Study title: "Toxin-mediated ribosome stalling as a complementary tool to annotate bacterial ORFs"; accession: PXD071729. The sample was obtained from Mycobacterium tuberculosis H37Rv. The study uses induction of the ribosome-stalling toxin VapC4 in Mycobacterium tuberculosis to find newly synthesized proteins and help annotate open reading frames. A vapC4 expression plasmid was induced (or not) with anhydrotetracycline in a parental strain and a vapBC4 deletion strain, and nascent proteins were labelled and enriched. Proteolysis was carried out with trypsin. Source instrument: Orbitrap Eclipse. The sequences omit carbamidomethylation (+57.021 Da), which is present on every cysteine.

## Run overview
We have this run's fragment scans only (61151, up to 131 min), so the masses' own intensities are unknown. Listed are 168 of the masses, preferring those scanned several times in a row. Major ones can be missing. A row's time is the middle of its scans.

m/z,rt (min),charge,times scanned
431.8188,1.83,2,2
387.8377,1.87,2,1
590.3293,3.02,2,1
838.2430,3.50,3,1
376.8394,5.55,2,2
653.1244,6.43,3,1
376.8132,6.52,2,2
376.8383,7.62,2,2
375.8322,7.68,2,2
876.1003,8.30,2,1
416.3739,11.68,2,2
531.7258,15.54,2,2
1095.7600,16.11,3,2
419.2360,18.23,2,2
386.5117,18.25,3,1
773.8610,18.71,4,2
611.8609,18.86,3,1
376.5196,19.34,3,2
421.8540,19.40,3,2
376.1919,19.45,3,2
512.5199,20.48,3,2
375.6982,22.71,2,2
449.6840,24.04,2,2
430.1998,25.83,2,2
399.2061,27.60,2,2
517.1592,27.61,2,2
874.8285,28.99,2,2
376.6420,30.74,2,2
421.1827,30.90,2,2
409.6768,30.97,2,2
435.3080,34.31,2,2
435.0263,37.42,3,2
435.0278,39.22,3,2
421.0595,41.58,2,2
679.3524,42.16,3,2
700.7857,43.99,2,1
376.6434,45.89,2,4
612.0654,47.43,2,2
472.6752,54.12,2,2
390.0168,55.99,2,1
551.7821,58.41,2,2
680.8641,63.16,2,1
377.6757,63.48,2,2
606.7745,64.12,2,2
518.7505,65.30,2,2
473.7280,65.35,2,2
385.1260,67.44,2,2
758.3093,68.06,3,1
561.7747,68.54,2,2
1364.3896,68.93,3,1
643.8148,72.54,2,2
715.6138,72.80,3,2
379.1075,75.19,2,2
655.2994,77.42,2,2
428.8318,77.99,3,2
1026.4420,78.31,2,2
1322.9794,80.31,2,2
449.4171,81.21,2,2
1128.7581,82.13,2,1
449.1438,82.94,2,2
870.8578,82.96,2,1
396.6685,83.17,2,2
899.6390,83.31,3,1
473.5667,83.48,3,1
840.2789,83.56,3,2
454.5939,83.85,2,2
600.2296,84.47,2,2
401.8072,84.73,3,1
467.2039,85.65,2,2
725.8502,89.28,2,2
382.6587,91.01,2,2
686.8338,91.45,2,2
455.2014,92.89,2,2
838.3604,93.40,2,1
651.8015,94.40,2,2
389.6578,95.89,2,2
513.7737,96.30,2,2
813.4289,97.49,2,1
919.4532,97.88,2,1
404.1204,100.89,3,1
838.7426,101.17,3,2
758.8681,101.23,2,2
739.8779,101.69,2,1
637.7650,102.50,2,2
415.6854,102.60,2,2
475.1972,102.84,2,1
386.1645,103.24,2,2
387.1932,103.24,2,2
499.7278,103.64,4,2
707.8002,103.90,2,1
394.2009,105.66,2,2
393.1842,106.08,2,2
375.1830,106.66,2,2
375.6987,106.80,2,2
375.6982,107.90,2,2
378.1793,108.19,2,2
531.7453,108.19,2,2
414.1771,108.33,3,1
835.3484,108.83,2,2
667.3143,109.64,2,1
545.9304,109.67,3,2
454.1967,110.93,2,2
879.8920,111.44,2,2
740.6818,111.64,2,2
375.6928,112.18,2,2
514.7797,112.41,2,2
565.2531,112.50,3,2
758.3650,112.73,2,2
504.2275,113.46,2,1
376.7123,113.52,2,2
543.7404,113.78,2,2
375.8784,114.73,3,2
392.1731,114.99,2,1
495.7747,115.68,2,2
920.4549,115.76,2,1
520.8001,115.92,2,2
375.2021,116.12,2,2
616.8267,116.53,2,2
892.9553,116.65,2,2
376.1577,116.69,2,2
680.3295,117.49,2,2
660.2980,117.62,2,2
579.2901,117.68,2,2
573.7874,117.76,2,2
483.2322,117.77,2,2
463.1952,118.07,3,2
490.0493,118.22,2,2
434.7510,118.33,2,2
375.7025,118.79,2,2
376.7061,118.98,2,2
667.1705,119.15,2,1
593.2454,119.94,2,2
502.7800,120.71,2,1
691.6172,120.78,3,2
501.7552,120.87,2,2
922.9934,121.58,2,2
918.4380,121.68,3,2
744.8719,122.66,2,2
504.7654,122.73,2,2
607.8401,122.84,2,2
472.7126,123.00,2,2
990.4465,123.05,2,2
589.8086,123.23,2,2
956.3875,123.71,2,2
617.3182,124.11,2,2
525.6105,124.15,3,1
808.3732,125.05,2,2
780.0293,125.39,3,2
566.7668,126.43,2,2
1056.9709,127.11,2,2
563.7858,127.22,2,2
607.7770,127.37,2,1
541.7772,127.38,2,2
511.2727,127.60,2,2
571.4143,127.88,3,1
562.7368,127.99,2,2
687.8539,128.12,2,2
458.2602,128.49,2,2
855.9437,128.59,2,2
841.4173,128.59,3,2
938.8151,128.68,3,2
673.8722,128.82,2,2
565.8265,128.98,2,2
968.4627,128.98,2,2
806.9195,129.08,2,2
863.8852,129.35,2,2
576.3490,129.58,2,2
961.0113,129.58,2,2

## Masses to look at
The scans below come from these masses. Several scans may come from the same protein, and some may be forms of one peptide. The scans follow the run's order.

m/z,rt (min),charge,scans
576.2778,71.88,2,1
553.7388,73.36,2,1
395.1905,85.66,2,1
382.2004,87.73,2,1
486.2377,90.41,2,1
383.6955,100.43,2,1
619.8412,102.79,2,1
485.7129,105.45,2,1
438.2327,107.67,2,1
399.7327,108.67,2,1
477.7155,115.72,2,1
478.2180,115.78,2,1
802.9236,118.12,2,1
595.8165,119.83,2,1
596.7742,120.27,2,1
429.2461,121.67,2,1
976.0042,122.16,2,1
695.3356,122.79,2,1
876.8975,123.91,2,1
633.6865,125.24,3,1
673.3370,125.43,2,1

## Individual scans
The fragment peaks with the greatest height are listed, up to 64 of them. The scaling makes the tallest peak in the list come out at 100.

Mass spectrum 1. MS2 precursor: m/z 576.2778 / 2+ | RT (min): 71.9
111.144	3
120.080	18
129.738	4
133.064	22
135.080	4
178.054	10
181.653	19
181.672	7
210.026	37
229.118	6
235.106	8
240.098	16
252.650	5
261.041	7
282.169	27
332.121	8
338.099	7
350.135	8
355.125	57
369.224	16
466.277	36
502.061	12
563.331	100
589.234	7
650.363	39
Peak annotations: 369.224 -> y3 | 466.277 -> y4 | 563.331 -> y5 | 282.169 -> y5 2+ | 650.363 -> y6 | 240.098 -> b2 | 355.125 -> b3 | 338.099 -> b3-NH3 | 235.106 -> FS internal | 332.121 -> DFS-H2O internal | 350.135 -> DFS internal | 120.080 -> immonium F
Peptide call: (pyro)-QQDFSPPPPR - confident
From: Dihydroxy-acid dehydratase (ilvD, P9WKJ5)

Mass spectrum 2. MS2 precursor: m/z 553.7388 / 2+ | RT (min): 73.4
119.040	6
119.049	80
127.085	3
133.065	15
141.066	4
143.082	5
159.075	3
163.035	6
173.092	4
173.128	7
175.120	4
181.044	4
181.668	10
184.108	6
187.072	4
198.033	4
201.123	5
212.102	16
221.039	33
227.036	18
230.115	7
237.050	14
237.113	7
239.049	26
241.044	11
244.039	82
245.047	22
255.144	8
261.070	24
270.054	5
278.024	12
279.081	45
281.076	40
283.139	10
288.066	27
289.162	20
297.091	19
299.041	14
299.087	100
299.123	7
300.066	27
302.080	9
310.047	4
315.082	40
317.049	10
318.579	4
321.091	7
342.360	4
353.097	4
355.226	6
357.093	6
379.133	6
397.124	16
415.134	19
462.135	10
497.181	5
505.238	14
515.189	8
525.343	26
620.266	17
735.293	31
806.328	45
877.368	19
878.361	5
Peak annotations: 175.120 -> y1 | 289.162 -> y2 | 505.238 -> y4 | 620.266 -> y5 | 735.293 -> y6 | 806.328 -> y7 | 877.368 -> y8 | 230.115 -> b3 | 212.102 -> b3-H2O | 283.139 -> b4-H2O
Peptide call: AGTAADDTDNR - confident
From: Transcription termination factor Rho (rho, P9WHF3)

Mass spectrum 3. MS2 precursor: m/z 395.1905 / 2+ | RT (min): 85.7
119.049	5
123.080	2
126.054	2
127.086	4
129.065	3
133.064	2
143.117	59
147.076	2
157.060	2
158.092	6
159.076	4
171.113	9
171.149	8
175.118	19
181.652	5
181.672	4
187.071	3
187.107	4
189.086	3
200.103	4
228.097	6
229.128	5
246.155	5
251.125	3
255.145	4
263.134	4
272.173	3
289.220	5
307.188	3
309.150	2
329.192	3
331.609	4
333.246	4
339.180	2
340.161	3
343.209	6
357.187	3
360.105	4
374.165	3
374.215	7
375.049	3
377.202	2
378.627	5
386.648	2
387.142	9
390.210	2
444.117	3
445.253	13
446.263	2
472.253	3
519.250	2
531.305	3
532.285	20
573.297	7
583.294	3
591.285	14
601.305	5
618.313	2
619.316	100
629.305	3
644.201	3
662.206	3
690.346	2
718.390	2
Peak annotations: 175.118 -> y1 | 272.173 -> y2 | 343.209 -> y3 | 472.253 -> y4 | 573.297 -> y5 | 158.092 -> y1-NH3 | 255.145 -> y2-NH3 | 189.086 -> a2
Peptide call: SETEAPR - probable
From: Aldehyde dehydrogenase (Rv0147, P96824)
Further peaks fit a co-eluting peptide: AVSSAQAR (2+), giving 171.113 -> b2 | 246.155 -> y2 | 374.215 -> y3 | 445.253 -> y4 | 532.285 -> y5 | 619.316 -> y6 | 718.390 -> y7

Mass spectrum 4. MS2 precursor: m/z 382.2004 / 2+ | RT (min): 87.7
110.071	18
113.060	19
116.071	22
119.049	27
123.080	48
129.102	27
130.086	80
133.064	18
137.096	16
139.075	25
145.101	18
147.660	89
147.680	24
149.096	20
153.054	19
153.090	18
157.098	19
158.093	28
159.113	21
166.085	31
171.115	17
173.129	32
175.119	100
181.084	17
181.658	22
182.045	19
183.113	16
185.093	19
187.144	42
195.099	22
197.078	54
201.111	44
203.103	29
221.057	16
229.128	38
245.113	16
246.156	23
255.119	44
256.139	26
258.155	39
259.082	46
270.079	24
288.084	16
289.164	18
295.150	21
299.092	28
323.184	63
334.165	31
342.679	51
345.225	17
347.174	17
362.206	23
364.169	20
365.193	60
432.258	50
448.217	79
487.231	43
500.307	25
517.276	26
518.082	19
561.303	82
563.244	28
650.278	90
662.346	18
Peak annotations: 175.119 -> y1 | 246.156 -> y2 | 345.225 -> y3 | 432.258 -> y4 | 561.303 -> y5 | 662.346 -> y6 | 203.103 -> b2 | 158.093 -> y1-NH3 | 229.128 -> y2-NH3 | 185.093 -> b2-H2O
Peptide call: TTESVAR - confident
From: Aldehyde dehydrogenase (Rv0147, P96824)

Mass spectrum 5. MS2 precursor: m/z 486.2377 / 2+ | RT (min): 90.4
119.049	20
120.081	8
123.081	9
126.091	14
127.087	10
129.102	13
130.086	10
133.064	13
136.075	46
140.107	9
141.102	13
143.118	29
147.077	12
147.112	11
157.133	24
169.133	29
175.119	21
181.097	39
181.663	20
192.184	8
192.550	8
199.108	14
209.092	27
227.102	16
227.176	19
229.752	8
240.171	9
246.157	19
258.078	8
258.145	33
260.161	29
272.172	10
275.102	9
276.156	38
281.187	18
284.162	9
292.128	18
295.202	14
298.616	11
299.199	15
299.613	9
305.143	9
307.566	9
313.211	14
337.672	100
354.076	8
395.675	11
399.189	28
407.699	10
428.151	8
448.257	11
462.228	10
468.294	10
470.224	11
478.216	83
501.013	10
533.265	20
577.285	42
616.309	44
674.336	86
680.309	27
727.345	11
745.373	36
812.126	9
Peak annotations: 147.112 -> y1 | 276.156 -> y2 | 478.216 -> y4 | 577.285 -> y5 | 674.336 -> y6 | 337.672 -> y6 2+ | 745.373 -> y7 | 227.102 -> b2 | 129.102 -> y1-H2O | 130.086 -> y1-NH3 | 258.145 -> y2-H2O | 209.092 -> b2-H2O | 199.108 -> a2 | 284.162 -> PVS internal | 399.189 -> PVSD internal
Peptide call: EPAPVSDEK - confident
From: Aldehyde dehydrogenase (Rv0147, P96824)

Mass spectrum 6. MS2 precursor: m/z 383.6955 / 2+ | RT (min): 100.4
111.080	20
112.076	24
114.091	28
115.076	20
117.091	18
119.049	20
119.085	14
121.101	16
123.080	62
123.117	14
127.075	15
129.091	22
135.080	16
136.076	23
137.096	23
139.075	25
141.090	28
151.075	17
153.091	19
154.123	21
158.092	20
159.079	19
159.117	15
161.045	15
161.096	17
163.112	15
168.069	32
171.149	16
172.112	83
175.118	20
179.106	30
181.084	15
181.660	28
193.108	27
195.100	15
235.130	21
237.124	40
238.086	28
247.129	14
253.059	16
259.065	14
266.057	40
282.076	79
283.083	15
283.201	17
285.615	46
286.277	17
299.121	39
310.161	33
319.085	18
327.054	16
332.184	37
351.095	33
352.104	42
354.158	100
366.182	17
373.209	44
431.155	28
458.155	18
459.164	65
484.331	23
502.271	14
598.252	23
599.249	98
Peak annotations: -
Peptide call: no peptide assigned

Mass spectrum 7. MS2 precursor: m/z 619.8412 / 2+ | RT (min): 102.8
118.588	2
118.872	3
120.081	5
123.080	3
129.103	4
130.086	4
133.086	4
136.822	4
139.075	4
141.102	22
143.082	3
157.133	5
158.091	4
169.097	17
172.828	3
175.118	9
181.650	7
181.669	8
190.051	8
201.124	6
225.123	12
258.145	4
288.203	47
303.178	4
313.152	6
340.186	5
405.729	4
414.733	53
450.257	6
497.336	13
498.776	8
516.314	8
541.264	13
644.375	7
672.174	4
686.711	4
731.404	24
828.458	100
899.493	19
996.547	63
Peak annotations: 175.118 -> y1 | 288.203 -> y2 | 516.314 -> y4 | 644.375 -> y5 | 731.404 -> y6 | 828.458 -> y7 | 414.733 -> y7 2+ | 899.493 -> y8 | 996.547 -> y9 | 498.776 -> y9 2+ | 340.186 -> b3 | 158.091 -> y1-NH3 | 405.729 -> y7-H2O 2+ | 225.123 -> b2-H2O | 141.102 -> PA-CO internal | 169.097 -> PA internal | 313.152 -> PSQ internal | 541.264 -> PSQLD internal
Peptide call: (ac)-TVPAPSQLDLR - confident
From: Gamma-glutamyl phosphate reductase (proA, P9WHV1)

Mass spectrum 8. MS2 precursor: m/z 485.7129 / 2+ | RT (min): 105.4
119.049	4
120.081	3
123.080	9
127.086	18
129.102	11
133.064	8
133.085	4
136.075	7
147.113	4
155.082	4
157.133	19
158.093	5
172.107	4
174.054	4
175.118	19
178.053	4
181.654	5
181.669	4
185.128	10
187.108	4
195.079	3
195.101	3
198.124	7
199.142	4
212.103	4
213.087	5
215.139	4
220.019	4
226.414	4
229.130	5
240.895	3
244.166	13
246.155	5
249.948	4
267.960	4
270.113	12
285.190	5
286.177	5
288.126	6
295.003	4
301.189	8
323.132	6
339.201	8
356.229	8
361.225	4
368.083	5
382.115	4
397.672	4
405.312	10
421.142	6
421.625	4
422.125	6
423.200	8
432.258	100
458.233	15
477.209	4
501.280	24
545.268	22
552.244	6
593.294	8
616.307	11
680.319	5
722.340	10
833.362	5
Peak annotations: 147.113 -> y1 | 244.166 -> y2 | 301.189 -> y3 | 593.294 -> y5 | 722.340 -> y6 | 129.102 -> y1-H2O | 136.075 -> immonium Y
Peptide call: M(ox)TEYEGPK - probable
From: Bacterioferritin BfrB (bfrB, P9WNE5)

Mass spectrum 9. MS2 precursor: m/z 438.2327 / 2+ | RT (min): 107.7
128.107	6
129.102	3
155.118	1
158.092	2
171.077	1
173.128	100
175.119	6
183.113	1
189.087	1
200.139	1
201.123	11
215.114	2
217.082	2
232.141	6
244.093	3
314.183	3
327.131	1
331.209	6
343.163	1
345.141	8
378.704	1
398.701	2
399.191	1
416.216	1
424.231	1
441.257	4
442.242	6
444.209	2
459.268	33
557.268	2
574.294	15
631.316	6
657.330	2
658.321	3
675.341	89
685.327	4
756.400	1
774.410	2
Peak annotations: 175.119 -> y1 | 232.141 -> y2 | 331.209 -> y3 | 459.268 -> y4 | 574.294 -> y5 | 675.341 -> y6 | 774.410 -> y7 | 201.123 -> b2 | 158.092 -> y1-NH3 | 215.114 -> y2-NH3 | 314.183 -> y3-NH3 | 441.257 -> y4-H2O | 442.242 -> y4-NH3 | 557.268 -> y5-NH3 | 657.330 -> y6-H2O | 658.321 -> y6-NH3 | 756.400 -> y7-H2O | 378.704 -> y7-H2O 2+ | 183.113 -> b2-H2O | 399.191 -> b4-H2O | 173.128 -> a2 | 189.087 -> TD-CO internal | 217.082 -> TD internal | 244.093 -> DQ internal | 327.131 -> TDQ-H2O internal | 343.163 -> DQV internal | 345.141 -> TDQ internal | 444.209 -> VTDQ internal
Peptide call: TVTDQVGR - confident
From: Bacterioferritin BfrB (bfrB, P9WNE5)

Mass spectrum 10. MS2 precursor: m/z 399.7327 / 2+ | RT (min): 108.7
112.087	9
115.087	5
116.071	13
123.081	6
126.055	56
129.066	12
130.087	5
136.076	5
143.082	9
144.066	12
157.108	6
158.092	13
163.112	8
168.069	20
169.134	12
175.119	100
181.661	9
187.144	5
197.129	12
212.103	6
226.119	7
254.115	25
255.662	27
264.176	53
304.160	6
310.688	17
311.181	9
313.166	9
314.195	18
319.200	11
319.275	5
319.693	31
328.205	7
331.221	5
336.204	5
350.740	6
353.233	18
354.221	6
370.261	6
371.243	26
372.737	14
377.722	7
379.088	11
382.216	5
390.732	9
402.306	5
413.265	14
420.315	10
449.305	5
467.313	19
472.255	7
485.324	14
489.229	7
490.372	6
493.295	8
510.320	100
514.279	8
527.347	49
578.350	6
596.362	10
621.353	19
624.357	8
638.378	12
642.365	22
Peak annotations: 175.119 -> y1 | 304.160 -> y2 | 472.255 -> y4 | 642.365 -> y6 | 624.357 -> b6 | 157.108 -> y1-H2O | 158.092 -> y1-NH3 | 313.166 -> y6-NH3 2+ | 390.732 -> precursor-H2O 2+ | 112.087 -> immonium R-NH3
Peptide call: RVAPAER - possible
From: Uncharacterized protein (DSJ38_21115, A0A0E8NRF9), if the peptide is right

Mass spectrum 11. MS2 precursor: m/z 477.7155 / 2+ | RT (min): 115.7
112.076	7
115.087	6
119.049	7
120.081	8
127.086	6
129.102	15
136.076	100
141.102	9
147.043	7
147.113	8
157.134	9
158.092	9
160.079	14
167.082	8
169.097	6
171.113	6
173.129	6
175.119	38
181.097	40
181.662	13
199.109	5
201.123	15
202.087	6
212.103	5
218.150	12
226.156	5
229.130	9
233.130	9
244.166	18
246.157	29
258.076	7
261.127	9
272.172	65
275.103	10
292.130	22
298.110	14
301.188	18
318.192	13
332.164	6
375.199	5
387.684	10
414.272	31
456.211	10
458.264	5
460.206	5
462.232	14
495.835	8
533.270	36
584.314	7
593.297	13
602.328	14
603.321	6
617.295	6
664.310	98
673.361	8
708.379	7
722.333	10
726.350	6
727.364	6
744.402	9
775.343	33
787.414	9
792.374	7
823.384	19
Relative to scan 8, this peptide measures about 15.99 Da lighter. Recurring here: scan 8's y1, y2, y3, y5 and y6.
Peak annotations: 147.113 -> y1 | 244.166 -> y2 | 301.188 -> y3 | 593.297 -> y5 | 722.333 -> y6 | 823.384 -> y7 | 129.102 -> y1-H2O | 226.156 -> y2-H2O | 136.076 -> immonium Y
Peptide call: MTEYEGPK - confident
From: Bacterioferritin BfrB (bfrB, P9WNE5)

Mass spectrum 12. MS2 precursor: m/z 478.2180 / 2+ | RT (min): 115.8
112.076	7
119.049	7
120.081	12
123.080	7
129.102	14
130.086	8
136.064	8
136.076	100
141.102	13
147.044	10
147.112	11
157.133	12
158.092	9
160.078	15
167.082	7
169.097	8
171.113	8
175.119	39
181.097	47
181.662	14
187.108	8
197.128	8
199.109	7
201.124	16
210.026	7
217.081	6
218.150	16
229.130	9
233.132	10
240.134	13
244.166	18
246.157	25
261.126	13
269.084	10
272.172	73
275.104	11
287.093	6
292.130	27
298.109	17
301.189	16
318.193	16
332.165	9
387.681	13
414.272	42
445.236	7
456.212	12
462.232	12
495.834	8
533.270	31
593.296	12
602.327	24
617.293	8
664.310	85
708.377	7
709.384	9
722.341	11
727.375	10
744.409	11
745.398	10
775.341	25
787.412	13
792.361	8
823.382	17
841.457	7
Peak annotations: 147.112 -> y1 | 244.166 -> y2 | 301.189 -> y3 | 593.296 -> y5 | 722.341 -> y6 | 823.382 -> y7 | 129.102 -> y1-H2O | 130.086 -> y1-NH3 | 136.076 -> immonium Y
Peptide call: MTEYEGPK with an M+1 precursor - probable
From: Bacterioferritin BfrB (bfrB, P9WNE5)

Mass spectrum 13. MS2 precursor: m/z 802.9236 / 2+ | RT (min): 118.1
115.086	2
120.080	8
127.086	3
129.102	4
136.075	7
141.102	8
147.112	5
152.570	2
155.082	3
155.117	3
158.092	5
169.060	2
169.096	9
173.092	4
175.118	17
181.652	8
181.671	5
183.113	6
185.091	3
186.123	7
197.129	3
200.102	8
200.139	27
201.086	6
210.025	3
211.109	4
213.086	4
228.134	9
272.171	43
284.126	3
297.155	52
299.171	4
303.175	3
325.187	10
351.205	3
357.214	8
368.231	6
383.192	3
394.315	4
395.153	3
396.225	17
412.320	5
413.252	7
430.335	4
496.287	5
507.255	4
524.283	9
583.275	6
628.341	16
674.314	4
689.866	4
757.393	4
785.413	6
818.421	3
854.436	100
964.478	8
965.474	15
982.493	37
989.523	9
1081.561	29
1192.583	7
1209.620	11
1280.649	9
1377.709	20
Peak annotations: 175.118 -> y1 | 272.171 -> y2 | 628.341 -> y6 | 854.436 -> y8 | 982.493 -> y9 | 1081.561 -> y10 | 1209.620 -> y11 | 1280.649 -> y12 | 1377.709 -> y13 | 228.134 -> b2 | 325.187 -> b3 | 396.225 -> b4 | 524.283 -> b5 | 158.092 -> y1-NH3 | 964.478 -> y9-H2O | 965.474 -> y9-NH3 | 1192.583 -> y11-NH3 | 211.109 -> b2-NH3 | 507.255 -> b5-NH3 | 200.139 -> a2 | 368.231 -> a4 | 496.287 -> a5 | 141.102 -> PA-CO internal | 169.096 -> PA internal | 200.102 -> AQ internal | 284.126 -> PEG internal | 297.155 -> PAQ internal | 299.171 -> AQV internal | 583.275 -> PEGAVE internal
Peptide call: NLPAQVQPEGAVEPR - confident
From: Possible integral membrane protein (Rv1779c, O53930)

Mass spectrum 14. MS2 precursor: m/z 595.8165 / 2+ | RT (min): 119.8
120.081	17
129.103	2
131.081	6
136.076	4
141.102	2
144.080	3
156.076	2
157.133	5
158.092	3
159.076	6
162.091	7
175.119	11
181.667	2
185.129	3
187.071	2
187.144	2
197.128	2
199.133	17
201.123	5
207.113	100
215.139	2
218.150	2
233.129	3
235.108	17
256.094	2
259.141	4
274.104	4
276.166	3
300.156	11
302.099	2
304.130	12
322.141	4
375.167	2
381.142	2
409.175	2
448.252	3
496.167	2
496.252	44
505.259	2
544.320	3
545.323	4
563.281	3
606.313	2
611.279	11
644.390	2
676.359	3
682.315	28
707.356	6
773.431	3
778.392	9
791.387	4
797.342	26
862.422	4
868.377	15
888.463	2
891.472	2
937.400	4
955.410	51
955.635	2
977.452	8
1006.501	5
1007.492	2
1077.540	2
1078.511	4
Peak annotations: 218.150 -> y2 | 505.259 -> y5 | 606.313 -> y6 | 707.356 -> y7 | 778.392 -> y8 | 891.472 -> y9 | 1006.501 -> y10 | 1077.540 -> y11 | 185.129 -> b2 | 300.156 -> b3 | 129.103 -> y1-H2O | 201.123 -> y2-NH3 | 157.133 -> a2
Peptide call: LADIATTSAEAK - probable
From: Aldehyde dehydrogenase (Rv0147, P96824)

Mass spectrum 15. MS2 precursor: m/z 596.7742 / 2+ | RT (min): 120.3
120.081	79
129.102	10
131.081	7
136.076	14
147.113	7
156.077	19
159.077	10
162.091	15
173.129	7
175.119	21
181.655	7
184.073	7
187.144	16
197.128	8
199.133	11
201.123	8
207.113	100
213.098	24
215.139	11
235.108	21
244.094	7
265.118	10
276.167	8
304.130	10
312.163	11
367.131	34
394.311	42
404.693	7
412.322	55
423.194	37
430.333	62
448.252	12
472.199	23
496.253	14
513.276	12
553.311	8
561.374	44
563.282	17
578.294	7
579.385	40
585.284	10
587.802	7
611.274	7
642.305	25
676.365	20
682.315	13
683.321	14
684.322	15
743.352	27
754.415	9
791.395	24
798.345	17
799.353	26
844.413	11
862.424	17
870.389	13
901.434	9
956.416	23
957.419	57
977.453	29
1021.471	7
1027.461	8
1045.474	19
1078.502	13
Peak annotations: 156.077 -> y1 | 213.098 -> y2 | 312.163 -> y3 | 472.199 -> y4 | 585.284 -> y5 | 642.305 -> y6 | 743.352 -> y7 | 901.434 -> y9 | 1045.474 -> y11 | 235.108 -> b2 | 1027.461 -> y11-H2O | 207.113 -> a2 | 120.081 -> immonium F
Peptide call: FSGGTTGLCVGH - confident
From: Dihydroxy-acid dehydratase (ilvD, P9WKJ5)

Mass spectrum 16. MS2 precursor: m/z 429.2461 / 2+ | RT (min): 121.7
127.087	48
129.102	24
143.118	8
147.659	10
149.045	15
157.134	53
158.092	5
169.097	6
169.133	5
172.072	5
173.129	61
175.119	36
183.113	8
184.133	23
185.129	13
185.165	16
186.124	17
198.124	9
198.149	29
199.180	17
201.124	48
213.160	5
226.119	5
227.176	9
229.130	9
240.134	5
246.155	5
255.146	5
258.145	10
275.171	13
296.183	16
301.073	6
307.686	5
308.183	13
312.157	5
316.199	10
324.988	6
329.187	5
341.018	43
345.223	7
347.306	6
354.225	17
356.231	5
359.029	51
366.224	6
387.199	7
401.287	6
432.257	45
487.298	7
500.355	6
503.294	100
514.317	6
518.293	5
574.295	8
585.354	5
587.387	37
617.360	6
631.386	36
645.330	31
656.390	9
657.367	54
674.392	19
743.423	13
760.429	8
Peak annotations: 175.119 -> y1 | 246.155 -> y2 | 657.367 -> y6 | 329.187 -> y6 2+ | 201.124 -> b2 | 158.092 -> y1-NH3 | 229.130 -> y2-NH3 | 183.113 -> b2-H2O | 173.129 -> a2
Peptide call: VTNPISAR - probable
From: Uncharacterized protein (ERS007657_00469, A0A654ZX94)

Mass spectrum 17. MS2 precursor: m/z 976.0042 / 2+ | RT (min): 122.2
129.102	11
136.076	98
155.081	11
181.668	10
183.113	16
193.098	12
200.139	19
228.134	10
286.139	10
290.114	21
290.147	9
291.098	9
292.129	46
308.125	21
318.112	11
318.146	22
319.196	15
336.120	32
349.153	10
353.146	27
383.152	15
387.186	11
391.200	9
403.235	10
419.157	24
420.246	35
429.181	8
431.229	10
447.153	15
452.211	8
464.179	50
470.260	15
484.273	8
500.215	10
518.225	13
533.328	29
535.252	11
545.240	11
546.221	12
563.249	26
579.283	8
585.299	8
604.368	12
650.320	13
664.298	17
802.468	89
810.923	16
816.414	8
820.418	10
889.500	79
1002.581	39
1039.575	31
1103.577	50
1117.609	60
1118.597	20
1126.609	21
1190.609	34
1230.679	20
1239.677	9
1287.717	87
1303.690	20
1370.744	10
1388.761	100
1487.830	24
Peak annotations: 319.196 -> y3 | 420.246 -> y4 | 533.328 -> y5 | 604.368 -> y6 | 802.468 -> y8 | 889.500 -> y9 | 1002.581 -> y10 | 1117.609 -> y11 | 1230.679 -> y12 | 1287.717 -> y13 | 1388.761 -> y14 | 1487.830 -> y15 | 336.120 -> b3 | 464.179 -> b4 | 563.249 -> b5 | 664.298 -> b6 | 129.102 -> y1-H2O | 200.139 -> y2-H2O | 1370.744 -> y14-H2O | 318.112 -> b3-H2O | 447.153 -> b4-NH3 | 545.240 -> b5-H2O | 546.221 -> b5-NH3 | 308.125 -> a3 | 535.252 -> a5 | 228.134 -> QV internal | 286.139 -> GLD internal | 292.129 -> YQ internal | 349.153 -> GYQ internal | 387.186 -> TGLD internal | 391.200 -> YQV internal | 484.273 -> PTALT internal | 136.076 -> immonium Y
Peptide call: N(deam)GYQVTGLDISPTALTTAK - probable
From: Transferase (Rv1377c, P71805)

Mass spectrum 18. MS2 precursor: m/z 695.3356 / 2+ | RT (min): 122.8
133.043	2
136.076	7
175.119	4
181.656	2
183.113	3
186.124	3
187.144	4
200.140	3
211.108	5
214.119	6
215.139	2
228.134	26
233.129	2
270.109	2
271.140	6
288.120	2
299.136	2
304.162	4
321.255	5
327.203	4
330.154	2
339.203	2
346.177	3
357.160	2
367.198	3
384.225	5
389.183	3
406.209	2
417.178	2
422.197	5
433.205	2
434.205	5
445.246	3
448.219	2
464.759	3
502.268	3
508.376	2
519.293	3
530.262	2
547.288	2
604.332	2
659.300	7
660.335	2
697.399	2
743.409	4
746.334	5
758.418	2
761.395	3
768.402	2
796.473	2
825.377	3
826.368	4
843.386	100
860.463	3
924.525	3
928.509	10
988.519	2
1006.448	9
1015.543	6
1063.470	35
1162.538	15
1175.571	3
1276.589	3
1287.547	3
Peak annotations: 175.119 -> y1 | 304.162 -> y2 | 433.205 -> y3 | 659.300 -> y5 | 746.334 -> y6 | 843.386 -> y7 | 422.197 -> y7 2+ | 1006.448 -> y8 | 1063.470 -> y9 | 1162.538 -> y10 | 1276.589 -> y11 | 228.134 -> b2 | 327.203 -> b3 | 384.225 -> b4 | 547.288 -> b5 | 825.377 -> y7-H2O | 211.108 -> b2-NH3 | 367.198 -> b4-NH3 | 530.262 -> b5-NH3 | 200.140 -> a2 | 519.293 -> a5 | 186.124 -> NV-CO internal | 214.119 -> NV internal | 271.140 -> NVG internal | 434.205 -> NVGY internal | 136.076 -> immonium Y
Peptide call: INVGYPSPEEER - confident
From: Chaperone MoxR1 (moxR1, Q79FN7)
Further peaks fit a co-eluting peptide: LTCSPNIDAASLK (2+), giving 215.139 -> b2 | 604.332 -> y6 | 928.509 -> y9 | 1015.543 -> y10 | 1175.571 -> y11

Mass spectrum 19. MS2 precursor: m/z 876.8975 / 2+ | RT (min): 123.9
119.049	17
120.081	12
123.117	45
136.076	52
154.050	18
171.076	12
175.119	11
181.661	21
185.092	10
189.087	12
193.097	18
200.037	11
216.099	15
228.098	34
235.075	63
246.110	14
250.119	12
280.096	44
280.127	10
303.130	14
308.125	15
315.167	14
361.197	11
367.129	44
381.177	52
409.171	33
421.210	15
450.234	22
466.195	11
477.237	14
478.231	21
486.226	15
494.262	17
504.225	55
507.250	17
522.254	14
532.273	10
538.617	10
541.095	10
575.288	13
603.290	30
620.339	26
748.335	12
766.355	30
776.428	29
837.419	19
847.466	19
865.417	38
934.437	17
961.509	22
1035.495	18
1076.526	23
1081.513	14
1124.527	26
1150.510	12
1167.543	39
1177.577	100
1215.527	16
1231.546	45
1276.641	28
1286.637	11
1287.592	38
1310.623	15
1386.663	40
Peak annotations: 280.096 -> y2 | 367.129 -> y3 | 466.195 -> y4 | 1231.546 -> y11 | 189.087 -> b2 | 246.110 -> b3 | 409.171 -> b4 | 522.254 -> b5 | 1124.527 -> b11 | 1287.592 -> b12 | 1386.663 -> b13 | 216.099 -> y2-CH4SO | 303.130 -> y3-CH4SO | 1167.543 -> y11-CH4SO | 171.076 -> b2-H2O | 228.098 -> b3-H2O | 504.225 -> b10-H2O 2+ | 381.177 -> a4 | 494.262 -> a5 | 308.125 -> SGY internal | 421.210 -> SGYL internal | 477.237 -> DVYV internal | 603.290 -> PGPHDV internal | 136.076 -> immonium Y
Peptide call: TSGYLPGPHDVYVSM(ox)N - confident
From: Transcription termination factor Rho (rho, P9WHF3)

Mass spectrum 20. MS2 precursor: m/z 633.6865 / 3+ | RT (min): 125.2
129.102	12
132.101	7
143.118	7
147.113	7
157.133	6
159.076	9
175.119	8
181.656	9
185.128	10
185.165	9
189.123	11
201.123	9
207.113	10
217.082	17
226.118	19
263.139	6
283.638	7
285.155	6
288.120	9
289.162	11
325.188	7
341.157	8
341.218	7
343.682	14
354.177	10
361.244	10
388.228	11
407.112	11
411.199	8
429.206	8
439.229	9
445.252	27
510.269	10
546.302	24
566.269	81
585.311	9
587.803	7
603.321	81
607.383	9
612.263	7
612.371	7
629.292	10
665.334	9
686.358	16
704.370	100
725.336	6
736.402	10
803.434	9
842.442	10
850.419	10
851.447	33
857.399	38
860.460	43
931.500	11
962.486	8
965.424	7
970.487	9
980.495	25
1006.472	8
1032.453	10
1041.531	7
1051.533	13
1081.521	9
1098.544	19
Peak annotations: 341.157 -> y3 | 566.269 -> y5 | 283.638 -> y5 2+ | 665.334 -> y6 | 850.419 -> y8 | 587.803 -> y11 2+ | 341.218 -> b3 | 612.371 -> b6 | 185.165 -> a2
Peptide call: VLQTVALPQVNAVPQQGH - likely
From: Chaperone MoxR1 (moxR1, Q79FN7), if the peptide is right

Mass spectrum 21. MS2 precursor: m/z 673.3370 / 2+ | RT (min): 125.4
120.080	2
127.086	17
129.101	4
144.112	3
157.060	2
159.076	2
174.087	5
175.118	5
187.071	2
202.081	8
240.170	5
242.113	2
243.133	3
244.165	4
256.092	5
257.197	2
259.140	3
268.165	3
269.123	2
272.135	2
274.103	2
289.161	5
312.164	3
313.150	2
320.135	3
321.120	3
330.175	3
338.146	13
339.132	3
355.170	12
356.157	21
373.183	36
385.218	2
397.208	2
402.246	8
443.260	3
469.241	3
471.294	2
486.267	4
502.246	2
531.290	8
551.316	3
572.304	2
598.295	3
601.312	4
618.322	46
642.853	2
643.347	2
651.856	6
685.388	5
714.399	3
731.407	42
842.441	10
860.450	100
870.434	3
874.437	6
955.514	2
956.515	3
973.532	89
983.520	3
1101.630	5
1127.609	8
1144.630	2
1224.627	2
Peak annotations: 244.165 -> y2 | 502.246 -> y4 | 601.312 -> y5 | 714.399 -> y6 | 874.437 -> y7 | 187.071 -> b2 | 274.103 -> b3 | 129.101 -> y1-H2O | 256.092 -> b3-H2O | 159.076 -> a2
Peptide call: DASVVCIVEEPK - probable
From: Recombination protein RecR (recR, P9WHI3)

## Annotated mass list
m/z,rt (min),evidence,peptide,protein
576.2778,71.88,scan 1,(pyro)-QQDFSPPPPR,ilvD
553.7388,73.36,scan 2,AGTAADDTDNR,rho
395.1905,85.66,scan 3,SETEAPR,Aldehyde dehydrogenase (P96824)
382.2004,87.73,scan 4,TTESVAR,Aldehyde dehydrogenase (P96824)
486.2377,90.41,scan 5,EPAPVSDEK,Aldehyde dehydrogenase (P96824)
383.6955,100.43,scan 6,not assigned,-
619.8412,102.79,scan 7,(ac)-TVPAPSQLDLR,proA
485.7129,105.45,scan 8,M(ox)TEYEGPK,bfrB
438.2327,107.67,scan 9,TVTDQVGR,bfrB
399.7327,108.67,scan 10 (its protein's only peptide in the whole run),RVAPAER (only a guess),"Uncharacterized protein (A0A0E8NRF9), if the peptide is right (rests on one peptide)"
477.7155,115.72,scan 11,MTEYEGPK,bfrB
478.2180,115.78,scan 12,MTEYEGPK with an M+1 precursor,bfrB
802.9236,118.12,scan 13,NLPAQVQPEGAVEPR,Possible integral membrane protein (O53930)
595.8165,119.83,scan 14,LADIATTSAEAK,Aldehyde dehydrogenase (P96824)
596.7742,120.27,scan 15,FSGGTTGLCVGH,ilvD
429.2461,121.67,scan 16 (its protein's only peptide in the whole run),VTNPISAR,Uncharacterized protein (A0A654ZX94) (rests on one peptide)
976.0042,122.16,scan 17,N(deam)GYQVTGLDISPTALTTAK,Transferase (P71805)
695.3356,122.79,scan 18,INVGYPSPEEER,moxR1
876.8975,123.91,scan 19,TSGYLPGPHDVYVSM(ox)N,rho
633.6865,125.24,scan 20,VLQTVALPQVNAVPQQGH (uncertain),"moxR1, if the peptide is right"
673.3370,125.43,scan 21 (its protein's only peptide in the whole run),DASVVCIVEEPK,recR (rests on one peptide)

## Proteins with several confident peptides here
- Scans 1 and 15: 2 peptides of Dihydroxy-acid dehydratase (ilvD, P9WKJ5). These scans cover residues 490-501 and 543-552 of its 575 residues.
- Scans 2 and 19: 2 peptides of Transcription termination factor Rho (rho, P9WHF3). These scans cover residues 140-150 and 241-256 of its 602 residues.
- Scans 3, 4, 5 and 14: 4 peptides of Aldehyde dehydrogenase (Rv0147, P96824). These scans cover residues 18-24, 29-44 and 105-116 of its 506 residues.
- Scans 8, 9, 11 and 12: 2 peptides of Bacterioferritin BfrB (bfrB, P9WNE5). These scans cover residues 1-8 and 101-108 of its 181 residues.